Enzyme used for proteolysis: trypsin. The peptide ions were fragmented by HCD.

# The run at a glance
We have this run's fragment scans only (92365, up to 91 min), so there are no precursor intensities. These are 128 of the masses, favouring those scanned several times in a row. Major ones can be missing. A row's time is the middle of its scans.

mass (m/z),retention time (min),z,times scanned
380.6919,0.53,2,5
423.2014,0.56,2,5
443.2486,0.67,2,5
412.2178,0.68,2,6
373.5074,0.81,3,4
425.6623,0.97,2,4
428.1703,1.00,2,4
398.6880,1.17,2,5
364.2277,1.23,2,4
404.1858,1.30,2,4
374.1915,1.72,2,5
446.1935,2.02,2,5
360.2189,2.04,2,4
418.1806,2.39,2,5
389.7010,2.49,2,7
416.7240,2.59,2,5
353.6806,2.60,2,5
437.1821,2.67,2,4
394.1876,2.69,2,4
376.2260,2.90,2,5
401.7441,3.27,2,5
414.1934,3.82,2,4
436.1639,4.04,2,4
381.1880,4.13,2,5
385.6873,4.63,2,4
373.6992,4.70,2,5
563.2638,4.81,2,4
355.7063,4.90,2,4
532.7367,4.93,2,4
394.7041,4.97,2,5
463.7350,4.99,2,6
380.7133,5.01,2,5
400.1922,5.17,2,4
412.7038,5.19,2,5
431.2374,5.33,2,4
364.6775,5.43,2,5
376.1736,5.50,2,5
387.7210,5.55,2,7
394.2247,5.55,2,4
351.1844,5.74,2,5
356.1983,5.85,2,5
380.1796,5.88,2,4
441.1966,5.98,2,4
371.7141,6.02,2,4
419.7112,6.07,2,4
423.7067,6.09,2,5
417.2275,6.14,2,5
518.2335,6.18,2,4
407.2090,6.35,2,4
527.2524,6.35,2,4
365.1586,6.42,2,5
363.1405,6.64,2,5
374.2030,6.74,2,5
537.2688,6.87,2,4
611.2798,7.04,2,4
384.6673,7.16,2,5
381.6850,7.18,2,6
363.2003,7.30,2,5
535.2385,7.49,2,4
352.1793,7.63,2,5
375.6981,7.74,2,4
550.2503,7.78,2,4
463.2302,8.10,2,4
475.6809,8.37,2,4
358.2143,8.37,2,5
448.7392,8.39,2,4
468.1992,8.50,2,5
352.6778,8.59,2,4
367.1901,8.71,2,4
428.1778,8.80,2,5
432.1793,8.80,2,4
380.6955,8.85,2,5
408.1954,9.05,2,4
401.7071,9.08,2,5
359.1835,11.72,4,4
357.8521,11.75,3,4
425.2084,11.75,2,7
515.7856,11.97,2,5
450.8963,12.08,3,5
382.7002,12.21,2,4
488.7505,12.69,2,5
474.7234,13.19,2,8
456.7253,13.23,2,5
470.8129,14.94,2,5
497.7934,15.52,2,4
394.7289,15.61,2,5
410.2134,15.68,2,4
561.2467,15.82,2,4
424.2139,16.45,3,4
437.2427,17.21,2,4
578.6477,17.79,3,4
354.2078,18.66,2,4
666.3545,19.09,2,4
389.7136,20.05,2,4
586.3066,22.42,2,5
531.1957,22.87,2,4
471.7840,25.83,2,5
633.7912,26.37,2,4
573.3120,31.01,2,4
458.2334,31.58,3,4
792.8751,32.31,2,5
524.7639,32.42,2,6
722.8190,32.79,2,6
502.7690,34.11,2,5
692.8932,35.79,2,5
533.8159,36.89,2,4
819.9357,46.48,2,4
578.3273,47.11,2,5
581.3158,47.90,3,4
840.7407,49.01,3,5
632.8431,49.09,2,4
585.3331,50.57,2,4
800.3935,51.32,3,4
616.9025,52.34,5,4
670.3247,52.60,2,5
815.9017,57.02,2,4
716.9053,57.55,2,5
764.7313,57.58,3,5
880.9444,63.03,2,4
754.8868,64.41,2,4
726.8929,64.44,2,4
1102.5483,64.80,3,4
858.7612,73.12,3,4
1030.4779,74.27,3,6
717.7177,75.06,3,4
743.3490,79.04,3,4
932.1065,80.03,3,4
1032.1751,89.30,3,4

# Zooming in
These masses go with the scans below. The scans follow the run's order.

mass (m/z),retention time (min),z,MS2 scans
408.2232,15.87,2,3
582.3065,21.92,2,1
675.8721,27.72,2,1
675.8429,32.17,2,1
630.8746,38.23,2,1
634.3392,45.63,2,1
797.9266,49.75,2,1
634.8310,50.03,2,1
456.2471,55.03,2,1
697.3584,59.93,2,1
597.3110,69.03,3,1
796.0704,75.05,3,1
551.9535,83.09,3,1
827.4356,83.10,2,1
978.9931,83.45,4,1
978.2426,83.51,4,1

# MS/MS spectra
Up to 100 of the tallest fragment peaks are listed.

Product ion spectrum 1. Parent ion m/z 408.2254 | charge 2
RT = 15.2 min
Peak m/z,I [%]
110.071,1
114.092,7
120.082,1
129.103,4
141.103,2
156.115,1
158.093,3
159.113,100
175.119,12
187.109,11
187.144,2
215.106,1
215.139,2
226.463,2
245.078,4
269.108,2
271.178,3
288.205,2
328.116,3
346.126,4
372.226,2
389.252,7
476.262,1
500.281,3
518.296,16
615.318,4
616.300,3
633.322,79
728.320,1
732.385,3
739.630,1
Likeliest peptide: unknown

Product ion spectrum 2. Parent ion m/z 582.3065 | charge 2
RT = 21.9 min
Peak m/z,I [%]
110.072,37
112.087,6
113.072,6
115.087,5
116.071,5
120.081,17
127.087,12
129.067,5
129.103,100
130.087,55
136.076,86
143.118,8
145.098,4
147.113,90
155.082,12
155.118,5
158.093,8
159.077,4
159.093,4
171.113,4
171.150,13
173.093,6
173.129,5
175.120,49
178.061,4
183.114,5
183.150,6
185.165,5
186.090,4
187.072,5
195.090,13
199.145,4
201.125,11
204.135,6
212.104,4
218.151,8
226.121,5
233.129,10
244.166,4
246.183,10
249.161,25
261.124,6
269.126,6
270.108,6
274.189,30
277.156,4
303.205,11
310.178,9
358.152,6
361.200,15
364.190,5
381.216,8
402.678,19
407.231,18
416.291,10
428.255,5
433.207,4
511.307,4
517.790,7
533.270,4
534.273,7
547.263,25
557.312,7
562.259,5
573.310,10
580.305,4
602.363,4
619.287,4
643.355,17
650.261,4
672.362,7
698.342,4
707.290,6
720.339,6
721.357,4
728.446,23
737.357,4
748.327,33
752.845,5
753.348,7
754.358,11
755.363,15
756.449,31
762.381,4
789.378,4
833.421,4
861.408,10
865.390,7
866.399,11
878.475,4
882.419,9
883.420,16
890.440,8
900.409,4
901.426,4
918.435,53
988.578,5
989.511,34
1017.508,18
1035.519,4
Likeliest peptide: ERFEGELGVK, almost certain
Peak annotations:
147.113	y(1)
246.183	y(2)
303.205	y(3)
416.291	y(4)
602.363	y(6)
878.475	y(8)
517.790	y(9)^2
562.259	b(4)
619.287	b(5)
748.327	b(6)
861.408	b(7)
918.435	b(8)
1017.508	b(9)
129.103	y(1)-18
130.087	y(1)-17
269.126	b(2)-17
901.426	b(8)-17
534.273	a(4)
720.339	a(6)
833.421	a(7)
890.440	a(8)
989.511	a(9)
573.310	precursor-18^2
112.087	imm R-17
120.081	imm F

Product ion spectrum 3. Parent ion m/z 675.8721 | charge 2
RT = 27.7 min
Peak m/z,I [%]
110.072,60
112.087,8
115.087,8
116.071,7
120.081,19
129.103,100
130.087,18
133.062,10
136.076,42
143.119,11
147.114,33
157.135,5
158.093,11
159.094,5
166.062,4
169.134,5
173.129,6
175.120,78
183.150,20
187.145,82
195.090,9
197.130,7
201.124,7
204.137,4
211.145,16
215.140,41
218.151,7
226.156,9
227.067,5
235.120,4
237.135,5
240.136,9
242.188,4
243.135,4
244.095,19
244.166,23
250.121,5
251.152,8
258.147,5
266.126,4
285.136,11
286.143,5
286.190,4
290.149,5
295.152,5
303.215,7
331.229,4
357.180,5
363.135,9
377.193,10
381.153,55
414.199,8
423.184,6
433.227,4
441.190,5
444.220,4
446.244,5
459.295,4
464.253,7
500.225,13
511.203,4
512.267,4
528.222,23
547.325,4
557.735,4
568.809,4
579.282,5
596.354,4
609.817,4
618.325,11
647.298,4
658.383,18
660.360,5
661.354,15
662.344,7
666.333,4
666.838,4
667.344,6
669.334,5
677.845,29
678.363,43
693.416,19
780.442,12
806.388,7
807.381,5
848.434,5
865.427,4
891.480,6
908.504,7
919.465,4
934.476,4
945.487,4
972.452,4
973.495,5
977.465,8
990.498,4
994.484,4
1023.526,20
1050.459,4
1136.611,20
Likeliest peptide: TIIDQSPHQLAK, almost certain
Peak annotations:
147.114	y(1)
218.151	y(2)
459.295	y(4)
596.354	y(5)
780.442	y(7)
908.504	y(8)
1023.526	y(9)
512.267	y(9)^2
1136.611	y(10)
568.809	y(10)^2
215.140	b(2)
129.103	y(1)-18
130.087	y(1)-17
201.124	y(2)-17
891.480	y(8)-17
446.244	y(8)-17^2
197.130	b(2)-18
187.145	a(2)
357.180	internal IDQ
110.072	imm H

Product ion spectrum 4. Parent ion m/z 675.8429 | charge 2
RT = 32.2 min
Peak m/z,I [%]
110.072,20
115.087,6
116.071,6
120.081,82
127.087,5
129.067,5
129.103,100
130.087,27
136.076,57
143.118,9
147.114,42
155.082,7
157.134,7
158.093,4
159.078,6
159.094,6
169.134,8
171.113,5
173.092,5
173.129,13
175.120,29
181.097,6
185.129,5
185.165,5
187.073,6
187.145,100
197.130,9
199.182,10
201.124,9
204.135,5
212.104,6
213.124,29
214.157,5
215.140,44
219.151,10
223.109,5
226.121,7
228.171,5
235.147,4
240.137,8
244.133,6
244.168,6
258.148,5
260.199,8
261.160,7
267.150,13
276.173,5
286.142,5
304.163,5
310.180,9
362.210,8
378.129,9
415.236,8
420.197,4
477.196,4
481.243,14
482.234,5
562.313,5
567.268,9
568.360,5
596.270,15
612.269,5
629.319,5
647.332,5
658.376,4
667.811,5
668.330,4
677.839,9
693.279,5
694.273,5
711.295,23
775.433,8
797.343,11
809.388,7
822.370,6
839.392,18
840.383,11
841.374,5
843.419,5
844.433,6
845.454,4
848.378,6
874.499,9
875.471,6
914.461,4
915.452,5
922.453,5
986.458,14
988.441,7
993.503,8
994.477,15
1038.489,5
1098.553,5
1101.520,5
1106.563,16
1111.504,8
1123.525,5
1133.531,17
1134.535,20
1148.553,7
Likeliest peptide: DDFVVKEEEIK, almost certain
Peak annotations:
147.114	y(1)
260.199	y(2)
647.332	y(5)
775.433	y(6)
874.499	y(7)
378.129	b(3)
477.196	b(4)
129.103	y(1)-18
130.087	y(1)-17
629.319	y(5)-18
120.081	imm F
Probably co-isolated: TIFFKDDGNYK (2+, m/z 674.33): b(2) 215.140, y(2) 310.180, b(3) 362.210, y(4) 481.243, y(5) 596.270, y(6) 711.295, y(7) 839.392, y(8) 986.458, y(9) 1133.531

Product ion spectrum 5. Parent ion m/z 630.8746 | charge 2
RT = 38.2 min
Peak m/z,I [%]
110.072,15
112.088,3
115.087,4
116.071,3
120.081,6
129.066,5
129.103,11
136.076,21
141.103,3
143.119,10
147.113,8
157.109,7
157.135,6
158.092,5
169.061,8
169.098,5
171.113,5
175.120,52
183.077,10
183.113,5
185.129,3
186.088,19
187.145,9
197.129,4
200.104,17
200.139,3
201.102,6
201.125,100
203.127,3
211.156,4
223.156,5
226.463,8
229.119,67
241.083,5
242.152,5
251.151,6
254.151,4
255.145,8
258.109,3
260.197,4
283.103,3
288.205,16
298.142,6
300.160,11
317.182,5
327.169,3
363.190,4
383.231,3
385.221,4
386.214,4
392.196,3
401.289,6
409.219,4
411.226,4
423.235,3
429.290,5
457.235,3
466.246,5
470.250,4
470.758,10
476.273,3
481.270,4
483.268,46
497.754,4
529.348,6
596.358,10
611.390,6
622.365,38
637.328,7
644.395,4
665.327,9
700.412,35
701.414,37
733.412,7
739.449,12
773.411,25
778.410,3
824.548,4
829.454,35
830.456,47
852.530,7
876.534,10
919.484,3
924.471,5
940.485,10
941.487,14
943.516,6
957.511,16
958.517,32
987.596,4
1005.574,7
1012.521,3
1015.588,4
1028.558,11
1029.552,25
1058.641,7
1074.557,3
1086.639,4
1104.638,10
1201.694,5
Likeliest peptide: RVELLQLYAR, almost certain
Peak annotations:
175.120	y(1)
409.219	y(3)
876.534	y(7)
1005.574	y(8)
1104.638	y(9)
385.221	b(3)
611.390	b(5)
739.449	b(6)
852.530	b(7)
1015.588	b(8)
1086.639	b(9)
157.109	y(1)-18
158.092	y(1)-17
392.196	y(3)-17
987.596	a(8)
1058.641	a(9)
622.365	precursor-17^2
112.088	imm R-17
136.076	imm Y

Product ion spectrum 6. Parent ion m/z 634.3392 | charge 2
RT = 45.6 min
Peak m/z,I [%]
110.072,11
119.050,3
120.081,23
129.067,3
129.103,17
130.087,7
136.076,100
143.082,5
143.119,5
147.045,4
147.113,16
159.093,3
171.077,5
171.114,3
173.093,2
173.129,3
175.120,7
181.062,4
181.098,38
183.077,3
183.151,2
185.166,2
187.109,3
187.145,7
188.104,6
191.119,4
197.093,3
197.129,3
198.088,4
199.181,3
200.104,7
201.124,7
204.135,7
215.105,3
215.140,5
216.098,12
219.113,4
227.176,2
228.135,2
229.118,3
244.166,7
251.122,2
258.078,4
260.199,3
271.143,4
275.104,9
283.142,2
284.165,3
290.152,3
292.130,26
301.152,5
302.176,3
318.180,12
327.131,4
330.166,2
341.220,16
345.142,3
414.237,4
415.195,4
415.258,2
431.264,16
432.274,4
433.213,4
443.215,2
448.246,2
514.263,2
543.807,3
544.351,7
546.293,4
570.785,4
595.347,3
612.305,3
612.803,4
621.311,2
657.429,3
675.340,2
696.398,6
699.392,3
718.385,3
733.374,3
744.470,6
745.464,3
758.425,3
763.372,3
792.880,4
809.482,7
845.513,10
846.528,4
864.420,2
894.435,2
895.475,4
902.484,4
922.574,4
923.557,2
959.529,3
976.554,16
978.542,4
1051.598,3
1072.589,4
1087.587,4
Likeliest peptide: YQMTSLILNGK, almost certain
Peak annotations:
147.113	y(1)
204.135	y(2)
318.180	y(3)
431.264	y(4)
544.351	y(5)
657.429	y(6)
744.470	y(7)
845.513	y(8)
976.554	y(9)
292.130	b(2)
129.103	y(1)-18
130.087	y(1)-17
187.109	y(2)-17
301.152	y(3)-17
414.237	y(4)-17
959.529	y(9)-17
1087.587	y(10)-17
543.807	y(10)-18^2
275.104	b(2)-17
341.220	internal ILN
415.258	internal TSLI
433.213	internal MTSL
136.076	imm Y

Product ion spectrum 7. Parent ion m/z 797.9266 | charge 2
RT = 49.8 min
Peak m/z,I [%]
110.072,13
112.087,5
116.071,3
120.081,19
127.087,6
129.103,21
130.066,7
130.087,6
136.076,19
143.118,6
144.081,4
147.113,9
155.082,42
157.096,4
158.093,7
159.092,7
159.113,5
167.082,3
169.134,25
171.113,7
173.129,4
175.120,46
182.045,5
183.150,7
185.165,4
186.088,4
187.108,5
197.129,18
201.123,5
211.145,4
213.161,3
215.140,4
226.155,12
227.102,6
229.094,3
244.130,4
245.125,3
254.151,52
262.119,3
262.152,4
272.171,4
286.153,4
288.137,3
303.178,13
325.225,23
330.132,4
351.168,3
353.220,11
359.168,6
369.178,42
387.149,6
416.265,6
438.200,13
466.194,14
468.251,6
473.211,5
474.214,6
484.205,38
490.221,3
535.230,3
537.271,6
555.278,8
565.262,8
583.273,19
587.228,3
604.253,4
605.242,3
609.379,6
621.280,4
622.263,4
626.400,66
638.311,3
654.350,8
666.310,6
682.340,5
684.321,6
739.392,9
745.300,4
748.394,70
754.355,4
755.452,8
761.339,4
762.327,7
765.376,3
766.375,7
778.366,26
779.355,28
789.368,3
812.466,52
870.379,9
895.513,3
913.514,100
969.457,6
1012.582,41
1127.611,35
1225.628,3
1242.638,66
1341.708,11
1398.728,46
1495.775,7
Likeliest peptide: VPGVDDVTGEPLIQR, almost certain
Peak annotations:
175.120	y(1)
303.178	y(2)
416.265	y(3)
626.400	y(5)
812.466	y(7)
913.514	y(8)
1012.582	y(9)
1127.611	y(10)
1242.638	y(11)
1341.708	y(12)
1398.728	y(13)
1495.775	y(14)
748.394	y(14)^2
197.129	b(2)
254.151	b(3)
353.220	b(4)
468.251	b(5)
583.273	b(6)
682.340	b(7)
969.457	b(10)
158.093	y(1)-17
286.153	y(2)-17
609.379	y(5)-17
739.392	y(14)-18^2
565.262	b(6)-18
765.376	b(8)-18
169.134	a(2)
226.155	a(3)
325.225	a(4)
555.278	a(6)
654.350	a(7)
127.087	internal PG-28
129.103	internal GV-28
155.082	internal PG
157.096	internal GV
173.129	internal VT-28
183.150	internal PL-28
201.123	internal VT
211.145	internal PL
227.102	internal EP
330.132	internal VDD
369.178	internal PGVD
484.205	internal PGVDD
112.087	imm R-17

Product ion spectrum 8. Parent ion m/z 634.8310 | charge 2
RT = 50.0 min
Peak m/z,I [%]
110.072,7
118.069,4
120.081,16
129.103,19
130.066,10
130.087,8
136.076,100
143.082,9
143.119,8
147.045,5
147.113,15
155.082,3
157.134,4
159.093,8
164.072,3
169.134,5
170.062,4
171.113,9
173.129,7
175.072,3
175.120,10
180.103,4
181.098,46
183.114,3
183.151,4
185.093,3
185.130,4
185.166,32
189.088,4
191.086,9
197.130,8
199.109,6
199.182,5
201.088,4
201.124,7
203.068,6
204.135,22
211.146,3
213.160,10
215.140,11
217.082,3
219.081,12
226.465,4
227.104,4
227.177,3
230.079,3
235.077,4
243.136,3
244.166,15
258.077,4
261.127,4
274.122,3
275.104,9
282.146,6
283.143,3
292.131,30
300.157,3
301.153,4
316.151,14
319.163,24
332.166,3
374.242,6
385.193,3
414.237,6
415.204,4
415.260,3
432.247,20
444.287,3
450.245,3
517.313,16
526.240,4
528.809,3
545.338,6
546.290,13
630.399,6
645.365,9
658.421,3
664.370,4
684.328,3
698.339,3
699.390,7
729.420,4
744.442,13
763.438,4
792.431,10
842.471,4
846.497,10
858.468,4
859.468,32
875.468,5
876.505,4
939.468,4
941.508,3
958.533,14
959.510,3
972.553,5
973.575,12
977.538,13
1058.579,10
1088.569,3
Relative to scan 6, the neutral mass is about 0.98 Da heavier. The peaks in common include scan 6's b(2), y(1) and y(2). Shifted by that mass: scan 6's y(3) to 319.163, y(4) to 432.247, y(5) to 545.338, y(6) to 658.421, y(8) to 846.497.
Likeliest peptide: YQMTSLILN[Deamidated]GK, almost certain
Peak annotations:
147.113	y(1)
204.135	y(2)
319.163	y(3)
432.247	y(4)
545.338	y(5)
658.421	y(6)
846.497	y(8)
977.538	y(9)
292.131	b(2)
129.103	y(1)-18
130.087	y(1)-17
301.153	y(3)-18
414.237	y(4)-18
1088.569	y(10)-17
274.122	b(2)-18
275.104	b(2)-17
415.260	internal TSLI
136.076	imm Y

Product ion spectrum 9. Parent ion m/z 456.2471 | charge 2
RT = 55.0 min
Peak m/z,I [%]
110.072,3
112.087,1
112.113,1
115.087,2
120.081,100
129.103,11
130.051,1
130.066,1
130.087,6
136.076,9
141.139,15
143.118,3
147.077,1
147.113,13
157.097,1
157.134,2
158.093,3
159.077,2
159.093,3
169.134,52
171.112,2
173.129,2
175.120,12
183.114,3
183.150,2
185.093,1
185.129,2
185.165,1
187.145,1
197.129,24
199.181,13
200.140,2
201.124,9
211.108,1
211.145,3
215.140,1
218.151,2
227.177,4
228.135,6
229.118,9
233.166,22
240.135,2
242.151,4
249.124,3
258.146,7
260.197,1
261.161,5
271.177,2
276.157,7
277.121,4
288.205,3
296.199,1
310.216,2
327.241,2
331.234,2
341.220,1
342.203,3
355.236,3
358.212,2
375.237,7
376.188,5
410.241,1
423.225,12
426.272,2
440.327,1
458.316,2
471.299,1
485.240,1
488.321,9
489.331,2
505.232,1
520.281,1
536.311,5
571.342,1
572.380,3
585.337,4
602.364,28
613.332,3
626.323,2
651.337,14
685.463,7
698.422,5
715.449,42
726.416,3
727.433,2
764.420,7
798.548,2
Likeliest peptide: FLDIFEK, almost certain
Peak annotations:
147.113	y(1)
276.157	y(2)
423.225	y(3)
536.311	y(4)
651.337	y(5)
764.420	y(6)
261.161	b(2)
376.188	b(3)
129.103	y(1)-18
130.087	y(1)-17
258.146	y(2)-18
233.166	a(2)
342.203	internal LDI
505.232	internal DIFE
120.081	imm F

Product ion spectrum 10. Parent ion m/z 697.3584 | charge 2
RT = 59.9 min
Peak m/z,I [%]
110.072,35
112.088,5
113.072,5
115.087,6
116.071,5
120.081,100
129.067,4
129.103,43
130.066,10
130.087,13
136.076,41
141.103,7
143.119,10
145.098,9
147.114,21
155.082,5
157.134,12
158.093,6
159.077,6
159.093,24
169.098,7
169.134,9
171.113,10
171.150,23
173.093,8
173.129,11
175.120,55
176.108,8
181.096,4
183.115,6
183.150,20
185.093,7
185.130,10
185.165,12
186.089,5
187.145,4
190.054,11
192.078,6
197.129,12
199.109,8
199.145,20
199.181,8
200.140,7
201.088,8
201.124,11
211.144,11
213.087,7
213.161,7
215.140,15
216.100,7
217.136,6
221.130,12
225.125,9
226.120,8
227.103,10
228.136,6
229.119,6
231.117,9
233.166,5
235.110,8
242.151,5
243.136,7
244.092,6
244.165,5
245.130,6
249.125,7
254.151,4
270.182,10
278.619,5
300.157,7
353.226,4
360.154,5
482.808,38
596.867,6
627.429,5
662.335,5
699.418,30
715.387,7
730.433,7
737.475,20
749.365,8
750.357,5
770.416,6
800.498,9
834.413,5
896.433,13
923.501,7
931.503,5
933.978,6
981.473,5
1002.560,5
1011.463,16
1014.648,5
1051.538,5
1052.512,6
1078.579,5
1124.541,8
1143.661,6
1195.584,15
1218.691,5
Likeliest peptide: VVALDFSENMLR, almost certain
Peak annotations:
175.120	y(1)
662.335	y(5)
749.365	y(6)
896.433	y(7)
1011.463	y(8)
1124.541	y(9)
1195.584	y(10)
199.145	b(2)
270.182	b(3)
158.093	y(1)-17
171.150	a(2)
300.157	internal ALD
112.088	imm R-17
120.081	imm F

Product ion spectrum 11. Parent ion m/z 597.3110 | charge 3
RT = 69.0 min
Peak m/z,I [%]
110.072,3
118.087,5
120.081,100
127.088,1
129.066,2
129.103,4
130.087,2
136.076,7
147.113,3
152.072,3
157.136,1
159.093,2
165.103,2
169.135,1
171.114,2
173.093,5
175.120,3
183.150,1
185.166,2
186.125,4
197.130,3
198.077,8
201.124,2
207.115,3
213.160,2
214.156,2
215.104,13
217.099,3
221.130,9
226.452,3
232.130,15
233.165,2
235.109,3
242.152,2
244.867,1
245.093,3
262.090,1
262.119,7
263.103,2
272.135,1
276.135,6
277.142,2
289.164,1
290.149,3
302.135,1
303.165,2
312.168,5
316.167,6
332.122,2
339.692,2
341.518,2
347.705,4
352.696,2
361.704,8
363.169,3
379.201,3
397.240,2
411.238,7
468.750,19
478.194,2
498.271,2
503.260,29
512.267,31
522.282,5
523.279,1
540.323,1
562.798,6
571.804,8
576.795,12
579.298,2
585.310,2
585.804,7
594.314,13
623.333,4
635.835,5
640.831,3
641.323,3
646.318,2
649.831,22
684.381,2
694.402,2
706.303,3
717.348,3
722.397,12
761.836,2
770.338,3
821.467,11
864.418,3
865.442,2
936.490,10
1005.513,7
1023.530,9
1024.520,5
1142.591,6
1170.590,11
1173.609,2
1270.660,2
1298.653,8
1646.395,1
Likeliest peptide: DRLHTVVDSFQIFNV, almost certain
Peak annotations:
118.087	y(1)
232.130	y(2)
379.201	y(3)
272.135	b(2)
522.282	b(4)
623.333	b(5)
312.168	b(5)^2
722.397	b(6)
361.704	b(6)^2
821.467	b(7)
411.238	b(7)^2
936.490	b(8)
468.750	b(8)^2
1023.530	b(9)
512.267	b(9)^2
1170.590	b(10)
585.804	b(10)^2
1298.653	b(11)
649.831	b(11)^2
215.104	y(2)-17
303.165	b(5)-18^2
352.696	b(6)-18^2
1005.513	b(9)-18
503.260	b(9)-18^2
576.795	b(10)-18^2
640.831	b(11)-18^2
641.323	b(11)-17^2
694.402	a(6)
1270.660	a(11)
201.124	internal TV
207.115	internal SF-28
214.156	internal QI-28
217.099	internal SF-18
235.109	internal SF
242.152	internal QI
262.119	internal FN
276.135	internal FQ
302.135	internal VDS
363.169	internal SFQ
478.194	internal DSFQ
110.072	imm H
120.081	imm F

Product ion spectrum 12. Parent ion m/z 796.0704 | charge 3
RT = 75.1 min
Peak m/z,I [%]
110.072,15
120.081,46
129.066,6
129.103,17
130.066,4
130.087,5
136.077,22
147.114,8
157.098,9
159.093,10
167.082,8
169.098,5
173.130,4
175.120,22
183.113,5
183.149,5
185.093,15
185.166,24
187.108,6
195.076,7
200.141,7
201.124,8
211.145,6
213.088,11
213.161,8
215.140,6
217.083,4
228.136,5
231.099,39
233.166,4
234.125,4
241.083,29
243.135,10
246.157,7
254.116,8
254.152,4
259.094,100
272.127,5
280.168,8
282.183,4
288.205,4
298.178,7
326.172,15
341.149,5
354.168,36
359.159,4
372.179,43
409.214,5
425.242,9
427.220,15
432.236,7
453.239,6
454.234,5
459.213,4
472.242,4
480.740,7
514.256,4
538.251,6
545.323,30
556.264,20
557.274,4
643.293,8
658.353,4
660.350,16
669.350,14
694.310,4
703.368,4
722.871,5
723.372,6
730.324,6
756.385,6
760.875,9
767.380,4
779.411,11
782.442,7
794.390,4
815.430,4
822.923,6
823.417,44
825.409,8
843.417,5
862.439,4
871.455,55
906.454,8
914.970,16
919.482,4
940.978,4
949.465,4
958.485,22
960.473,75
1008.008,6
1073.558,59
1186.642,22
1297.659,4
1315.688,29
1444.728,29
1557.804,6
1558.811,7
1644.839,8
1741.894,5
Likeliest peptide: EELVSSPSLEEIIHYDLWAR, almost certain
Peak annotations:
175.120	y(1)
246.157	y(2)
432.236	y(3)
545.323	y(4)
660.350	y(5)
823.417	y(6)
960.473	y(7)
480.740	y(7)^2
1073.558	y(8)
1186.642	y(9)
1315.688	y(10)
658.353	y(10)^2
1444.728	y(11)
722.871	y(11)^2
1557.804	y(12)
779.411	y(12)^2
1644.839	y(13)
822.923	y(13)^2
1741.894	y(14)
871.455	y(14)^2
914.970	y(15)^2
958.485	y(16)^2
259.094	b(2)
372.179	b(3)
906.454	y(15)-17^2
241.083	b(2)-18
354.168	b(3)-18
453.239	b(4)-18
231.099	a(2)
157.098	internal SP-28
167.082	internal SP-18
169.098	internal VS-18
173.130	internal SL-28
183.113	internal SL-18
185.093	internal SP
185.166	internal LV-28
187.108	internal VS
201.124	internal SL
213.161	internal LV
215.140	internal EL-28
243.135	internal EL
254.116	internal SSP-18
272.127	internal SSP
280.168	internal PSL-18
298.178	internal PSL
359.159	internal SSPS
427.220	internal PSLE
459.213	internal SLEE
556.264	internal PSLEE
669.350	internal PSLEEI
110.072	imm H
136.077	imm Y
159.093	imm W
723.372	y(11)^2+i
1558.811	y(12)+i

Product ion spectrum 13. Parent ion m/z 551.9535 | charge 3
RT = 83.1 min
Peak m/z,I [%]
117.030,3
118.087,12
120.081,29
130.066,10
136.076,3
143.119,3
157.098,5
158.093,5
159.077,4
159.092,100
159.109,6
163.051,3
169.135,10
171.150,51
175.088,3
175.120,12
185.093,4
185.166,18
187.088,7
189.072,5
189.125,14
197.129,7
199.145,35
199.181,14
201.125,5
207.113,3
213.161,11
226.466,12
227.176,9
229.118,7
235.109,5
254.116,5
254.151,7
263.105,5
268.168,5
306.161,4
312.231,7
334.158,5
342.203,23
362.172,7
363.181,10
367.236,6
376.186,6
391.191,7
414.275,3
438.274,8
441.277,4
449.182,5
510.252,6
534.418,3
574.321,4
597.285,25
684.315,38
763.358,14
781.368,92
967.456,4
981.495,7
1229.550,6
Likeliest peptide: VVLLDFWPSSFGMR, almost certain
Peak annotations:
175.120	y(1)
306.161	y(2)
363.181	y(3)
510.252	y(4)
597.285	y(5)
684.315	y(6)
781.368	y(7)
391.191	y(7)^2
967.456	y(8)
1229.550	y(10)
199.145	b(2)
312.231	b(3)
158.093	y(1)-17
763.358	y(7)-18
171.150	a(2)
157.098	internal PS-28
185.093	internal PS
185.166	internal VL-28
189.072	internal GM
199.181	internal LL-28
201.125	internal LD-28
207.113	internal SF-28
213.161	internal VL
227.176	internal LL
229.118	internal LD
235.109	internal SF
263.105	internal DF
334.158	internal FW
342.203	internal LLD
376.186	internal LDF
441.277	internal VLLD
449.182	internal DFW
120.081	imm F
159.092	imm W

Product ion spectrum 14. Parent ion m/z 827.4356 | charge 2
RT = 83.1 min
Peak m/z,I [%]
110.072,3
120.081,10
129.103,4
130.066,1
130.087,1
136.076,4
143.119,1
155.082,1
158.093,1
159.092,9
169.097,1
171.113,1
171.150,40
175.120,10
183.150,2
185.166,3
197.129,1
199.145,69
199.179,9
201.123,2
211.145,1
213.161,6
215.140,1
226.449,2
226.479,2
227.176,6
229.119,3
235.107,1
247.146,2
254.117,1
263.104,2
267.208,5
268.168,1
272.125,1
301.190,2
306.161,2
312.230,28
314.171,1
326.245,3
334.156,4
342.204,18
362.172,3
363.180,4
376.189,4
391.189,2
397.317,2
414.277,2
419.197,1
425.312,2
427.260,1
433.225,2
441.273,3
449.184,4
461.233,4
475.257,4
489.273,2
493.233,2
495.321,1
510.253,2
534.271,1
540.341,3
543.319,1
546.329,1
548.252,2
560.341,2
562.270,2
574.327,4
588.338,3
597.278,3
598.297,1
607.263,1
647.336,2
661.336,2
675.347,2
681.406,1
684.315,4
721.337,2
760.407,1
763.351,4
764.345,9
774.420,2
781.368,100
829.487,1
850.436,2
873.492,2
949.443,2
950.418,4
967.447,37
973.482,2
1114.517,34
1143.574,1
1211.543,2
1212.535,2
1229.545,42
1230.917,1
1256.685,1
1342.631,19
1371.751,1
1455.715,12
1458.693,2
The same neutral mass as scan 13, at another charge and at about the same time. The peaks in common include that scan's y(3), y(4), y(5), y(6), y(7), y(7)^2, y(8) and y(10).
Likeliest peptide: VVLLDFWPSSFGMR, highly likely
Peak annotations:
175.120	y(1)
306.161	y(2)
363.180	y(3)
510.253	y(4)
597.278	y(5)
684.315	y(6)
781.368	y(7)
391.189	y(7)^2
967.447	y(8)
1114.517	y(9)
1229.545	y(10)
1342.631	y(11)
1455.715	y(12)
199.145	b(2)
312.230	b(3)
425.312	b(4)
540.341	b(5)
873.492	b(7)
158.093	y(1)-17
763.351	y(7)-18
764.345	y(7)-17
949.443	y(8)-18
950.418	y(8)-17
1211.543	y(10)-18
171.150	a(2)
397.317	a(4)
185.166	internal VL-28
199.179	internal LL-28
201.123	internal LD-28
213.161	internal VL
227.176	internal LL
229.119	internal LD
235.107	internal SF
254.117	internal PSS-18
263.104	internal DF
272.125	internal PSS
326.245	internal VLL
334.156	internal FW
342.204	internal LLD
376.189	internal LDF
419.197	internal PSSF
441.273	internal VLLD
449.184	internal DFW
489.273	internal LLDF
562.270	internal LDFW
120.081	imm F
159.092	imm W

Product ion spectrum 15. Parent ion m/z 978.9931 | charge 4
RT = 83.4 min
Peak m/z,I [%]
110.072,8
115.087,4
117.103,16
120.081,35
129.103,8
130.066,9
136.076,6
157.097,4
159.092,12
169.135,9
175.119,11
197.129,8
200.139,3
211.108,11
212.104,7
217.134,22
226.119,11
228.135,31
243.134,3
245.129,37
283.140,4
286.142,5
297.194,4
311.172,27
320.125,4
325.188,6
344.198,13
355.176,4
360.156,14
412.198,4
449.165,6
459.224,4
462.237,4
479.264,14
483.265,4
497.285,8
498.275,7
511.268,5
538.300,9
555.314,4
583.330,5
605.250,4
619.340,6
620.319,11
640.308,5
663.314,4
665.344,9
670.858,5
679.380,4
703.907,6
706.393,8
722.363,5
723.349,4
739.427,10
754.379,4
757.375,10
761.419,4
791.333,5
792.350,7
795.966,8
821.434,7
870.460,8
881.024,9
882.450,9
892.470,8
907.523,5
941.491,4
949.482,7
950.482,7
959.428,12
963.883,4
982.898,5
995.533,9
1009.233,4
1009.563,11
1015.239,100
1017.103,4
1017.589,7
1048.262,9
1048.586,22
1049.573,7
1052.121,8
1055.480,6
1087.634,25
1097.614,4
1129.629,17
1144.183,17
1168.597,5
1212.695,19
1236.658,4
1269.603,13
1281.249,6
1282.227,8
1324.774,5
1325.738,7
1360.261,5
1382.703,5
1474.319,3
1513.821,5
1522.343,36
Likeliest peptide: IGHFVEAQILEAIGIDYVDESEVLTLADDENHINK selected as M+3, about even
Peak annotations:
1055.480	y(9)
1269.603	y(11)
1382.703	y(12)
754.379	b(7)
882.450	b(8)
995.533	b(9)
498.275	b(9)^2
619.340	b(11)^2
129.103	y(1)-18
665.344	b(6)-18
110.072	imm H
120.081	imm F
136.076	imm Y

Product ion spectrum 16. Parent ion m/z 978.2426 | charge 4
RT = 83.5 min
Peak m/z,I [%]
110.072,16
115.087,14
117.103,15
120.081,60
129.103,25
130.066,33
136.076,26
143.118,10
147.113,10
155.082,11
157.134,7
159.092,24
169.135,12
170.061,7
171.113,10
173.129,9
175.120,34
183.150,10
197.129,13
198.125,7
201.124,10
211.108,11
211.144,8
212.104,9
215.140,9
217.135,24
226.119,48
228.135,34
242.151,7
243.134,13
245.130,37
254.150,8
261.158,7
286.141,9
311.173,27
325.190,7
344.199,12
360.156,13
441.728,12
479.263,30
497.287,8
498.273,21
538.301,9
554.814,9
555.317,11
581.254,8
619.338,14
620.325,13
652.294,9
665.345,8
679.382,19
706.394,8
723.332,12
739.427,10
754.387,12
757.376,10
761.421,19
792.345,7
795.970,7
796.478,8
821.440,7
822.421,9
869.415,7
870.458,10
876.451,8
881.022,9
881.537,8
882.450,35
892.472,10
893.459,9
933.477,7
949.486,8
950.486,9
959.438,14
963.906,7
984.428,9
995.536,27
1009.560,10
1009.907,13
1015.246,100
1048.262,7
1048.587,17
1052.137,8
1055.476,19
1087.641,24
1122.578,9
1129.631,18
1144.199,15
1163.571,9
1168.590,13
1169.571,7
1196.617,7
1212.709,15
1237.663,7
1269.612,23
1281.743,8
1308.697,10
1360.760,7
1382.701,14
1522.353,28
Likeliest peptide: IGHFVEAQILEAIGIDYVDESEVLTLADDENHINK, highly likely
Peak annotations:
147.113	y(1)
261.158	y(2)
869.415	y(7)
984.428	y(8)
1055.476	y(9)
1269.612	y(11)
1382.701	y(12)
171.113	b(2)
754.387	b(7)
882.450	b(8)
441.728	b(8)^2
995.536	b(9)
498.273	b(9)^2
554.814	b(10)^2
1237.663	b(11)
619.338	b(11)^2
1308.697	b(12)
129.103	y(1)-18
665.345	b(6)-18
143.118	a(2)
242.151	internal AIG
286.141	internal GID
110.072	imm H
120.081	imm F
136.076	imm Y
555.317	b(10)^2+i

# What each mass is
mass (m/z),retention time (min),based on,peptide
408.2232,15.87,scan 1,unlabelled
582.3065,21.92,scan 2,ERFEGELGVK
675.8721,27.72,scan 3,TIIDQSPHQLAK
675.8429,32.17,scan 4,DDFVVKEEEIK
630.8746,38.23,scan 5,RVELLQLYAR
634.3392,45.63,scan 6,YQMTSLILNGK
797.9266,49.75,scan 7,VPGVDDVTGEPLIQR
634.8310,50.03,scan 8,YQMTSLILN[Deamidated]GK
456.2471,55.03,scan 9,FLDIFEK
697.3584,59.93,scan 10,VVALDFSENMLR
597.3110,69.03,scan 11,DRLHTVVDSFQIFNV
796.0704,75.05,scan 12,EELVSSPSLEEIIHYDLWAR
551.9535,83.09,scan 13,VVLLDFWPSSFGMR
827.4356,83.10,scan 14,VVLLDFWPSSFGMR
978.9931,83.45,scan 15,IGHFVEAQILEAIGIDYVDESEVLTLADDENHINK selected as M+3 (uncertain)
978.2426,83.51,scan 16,IGHFVEAQILEAIGIDYVDESEVLTLADDENHINK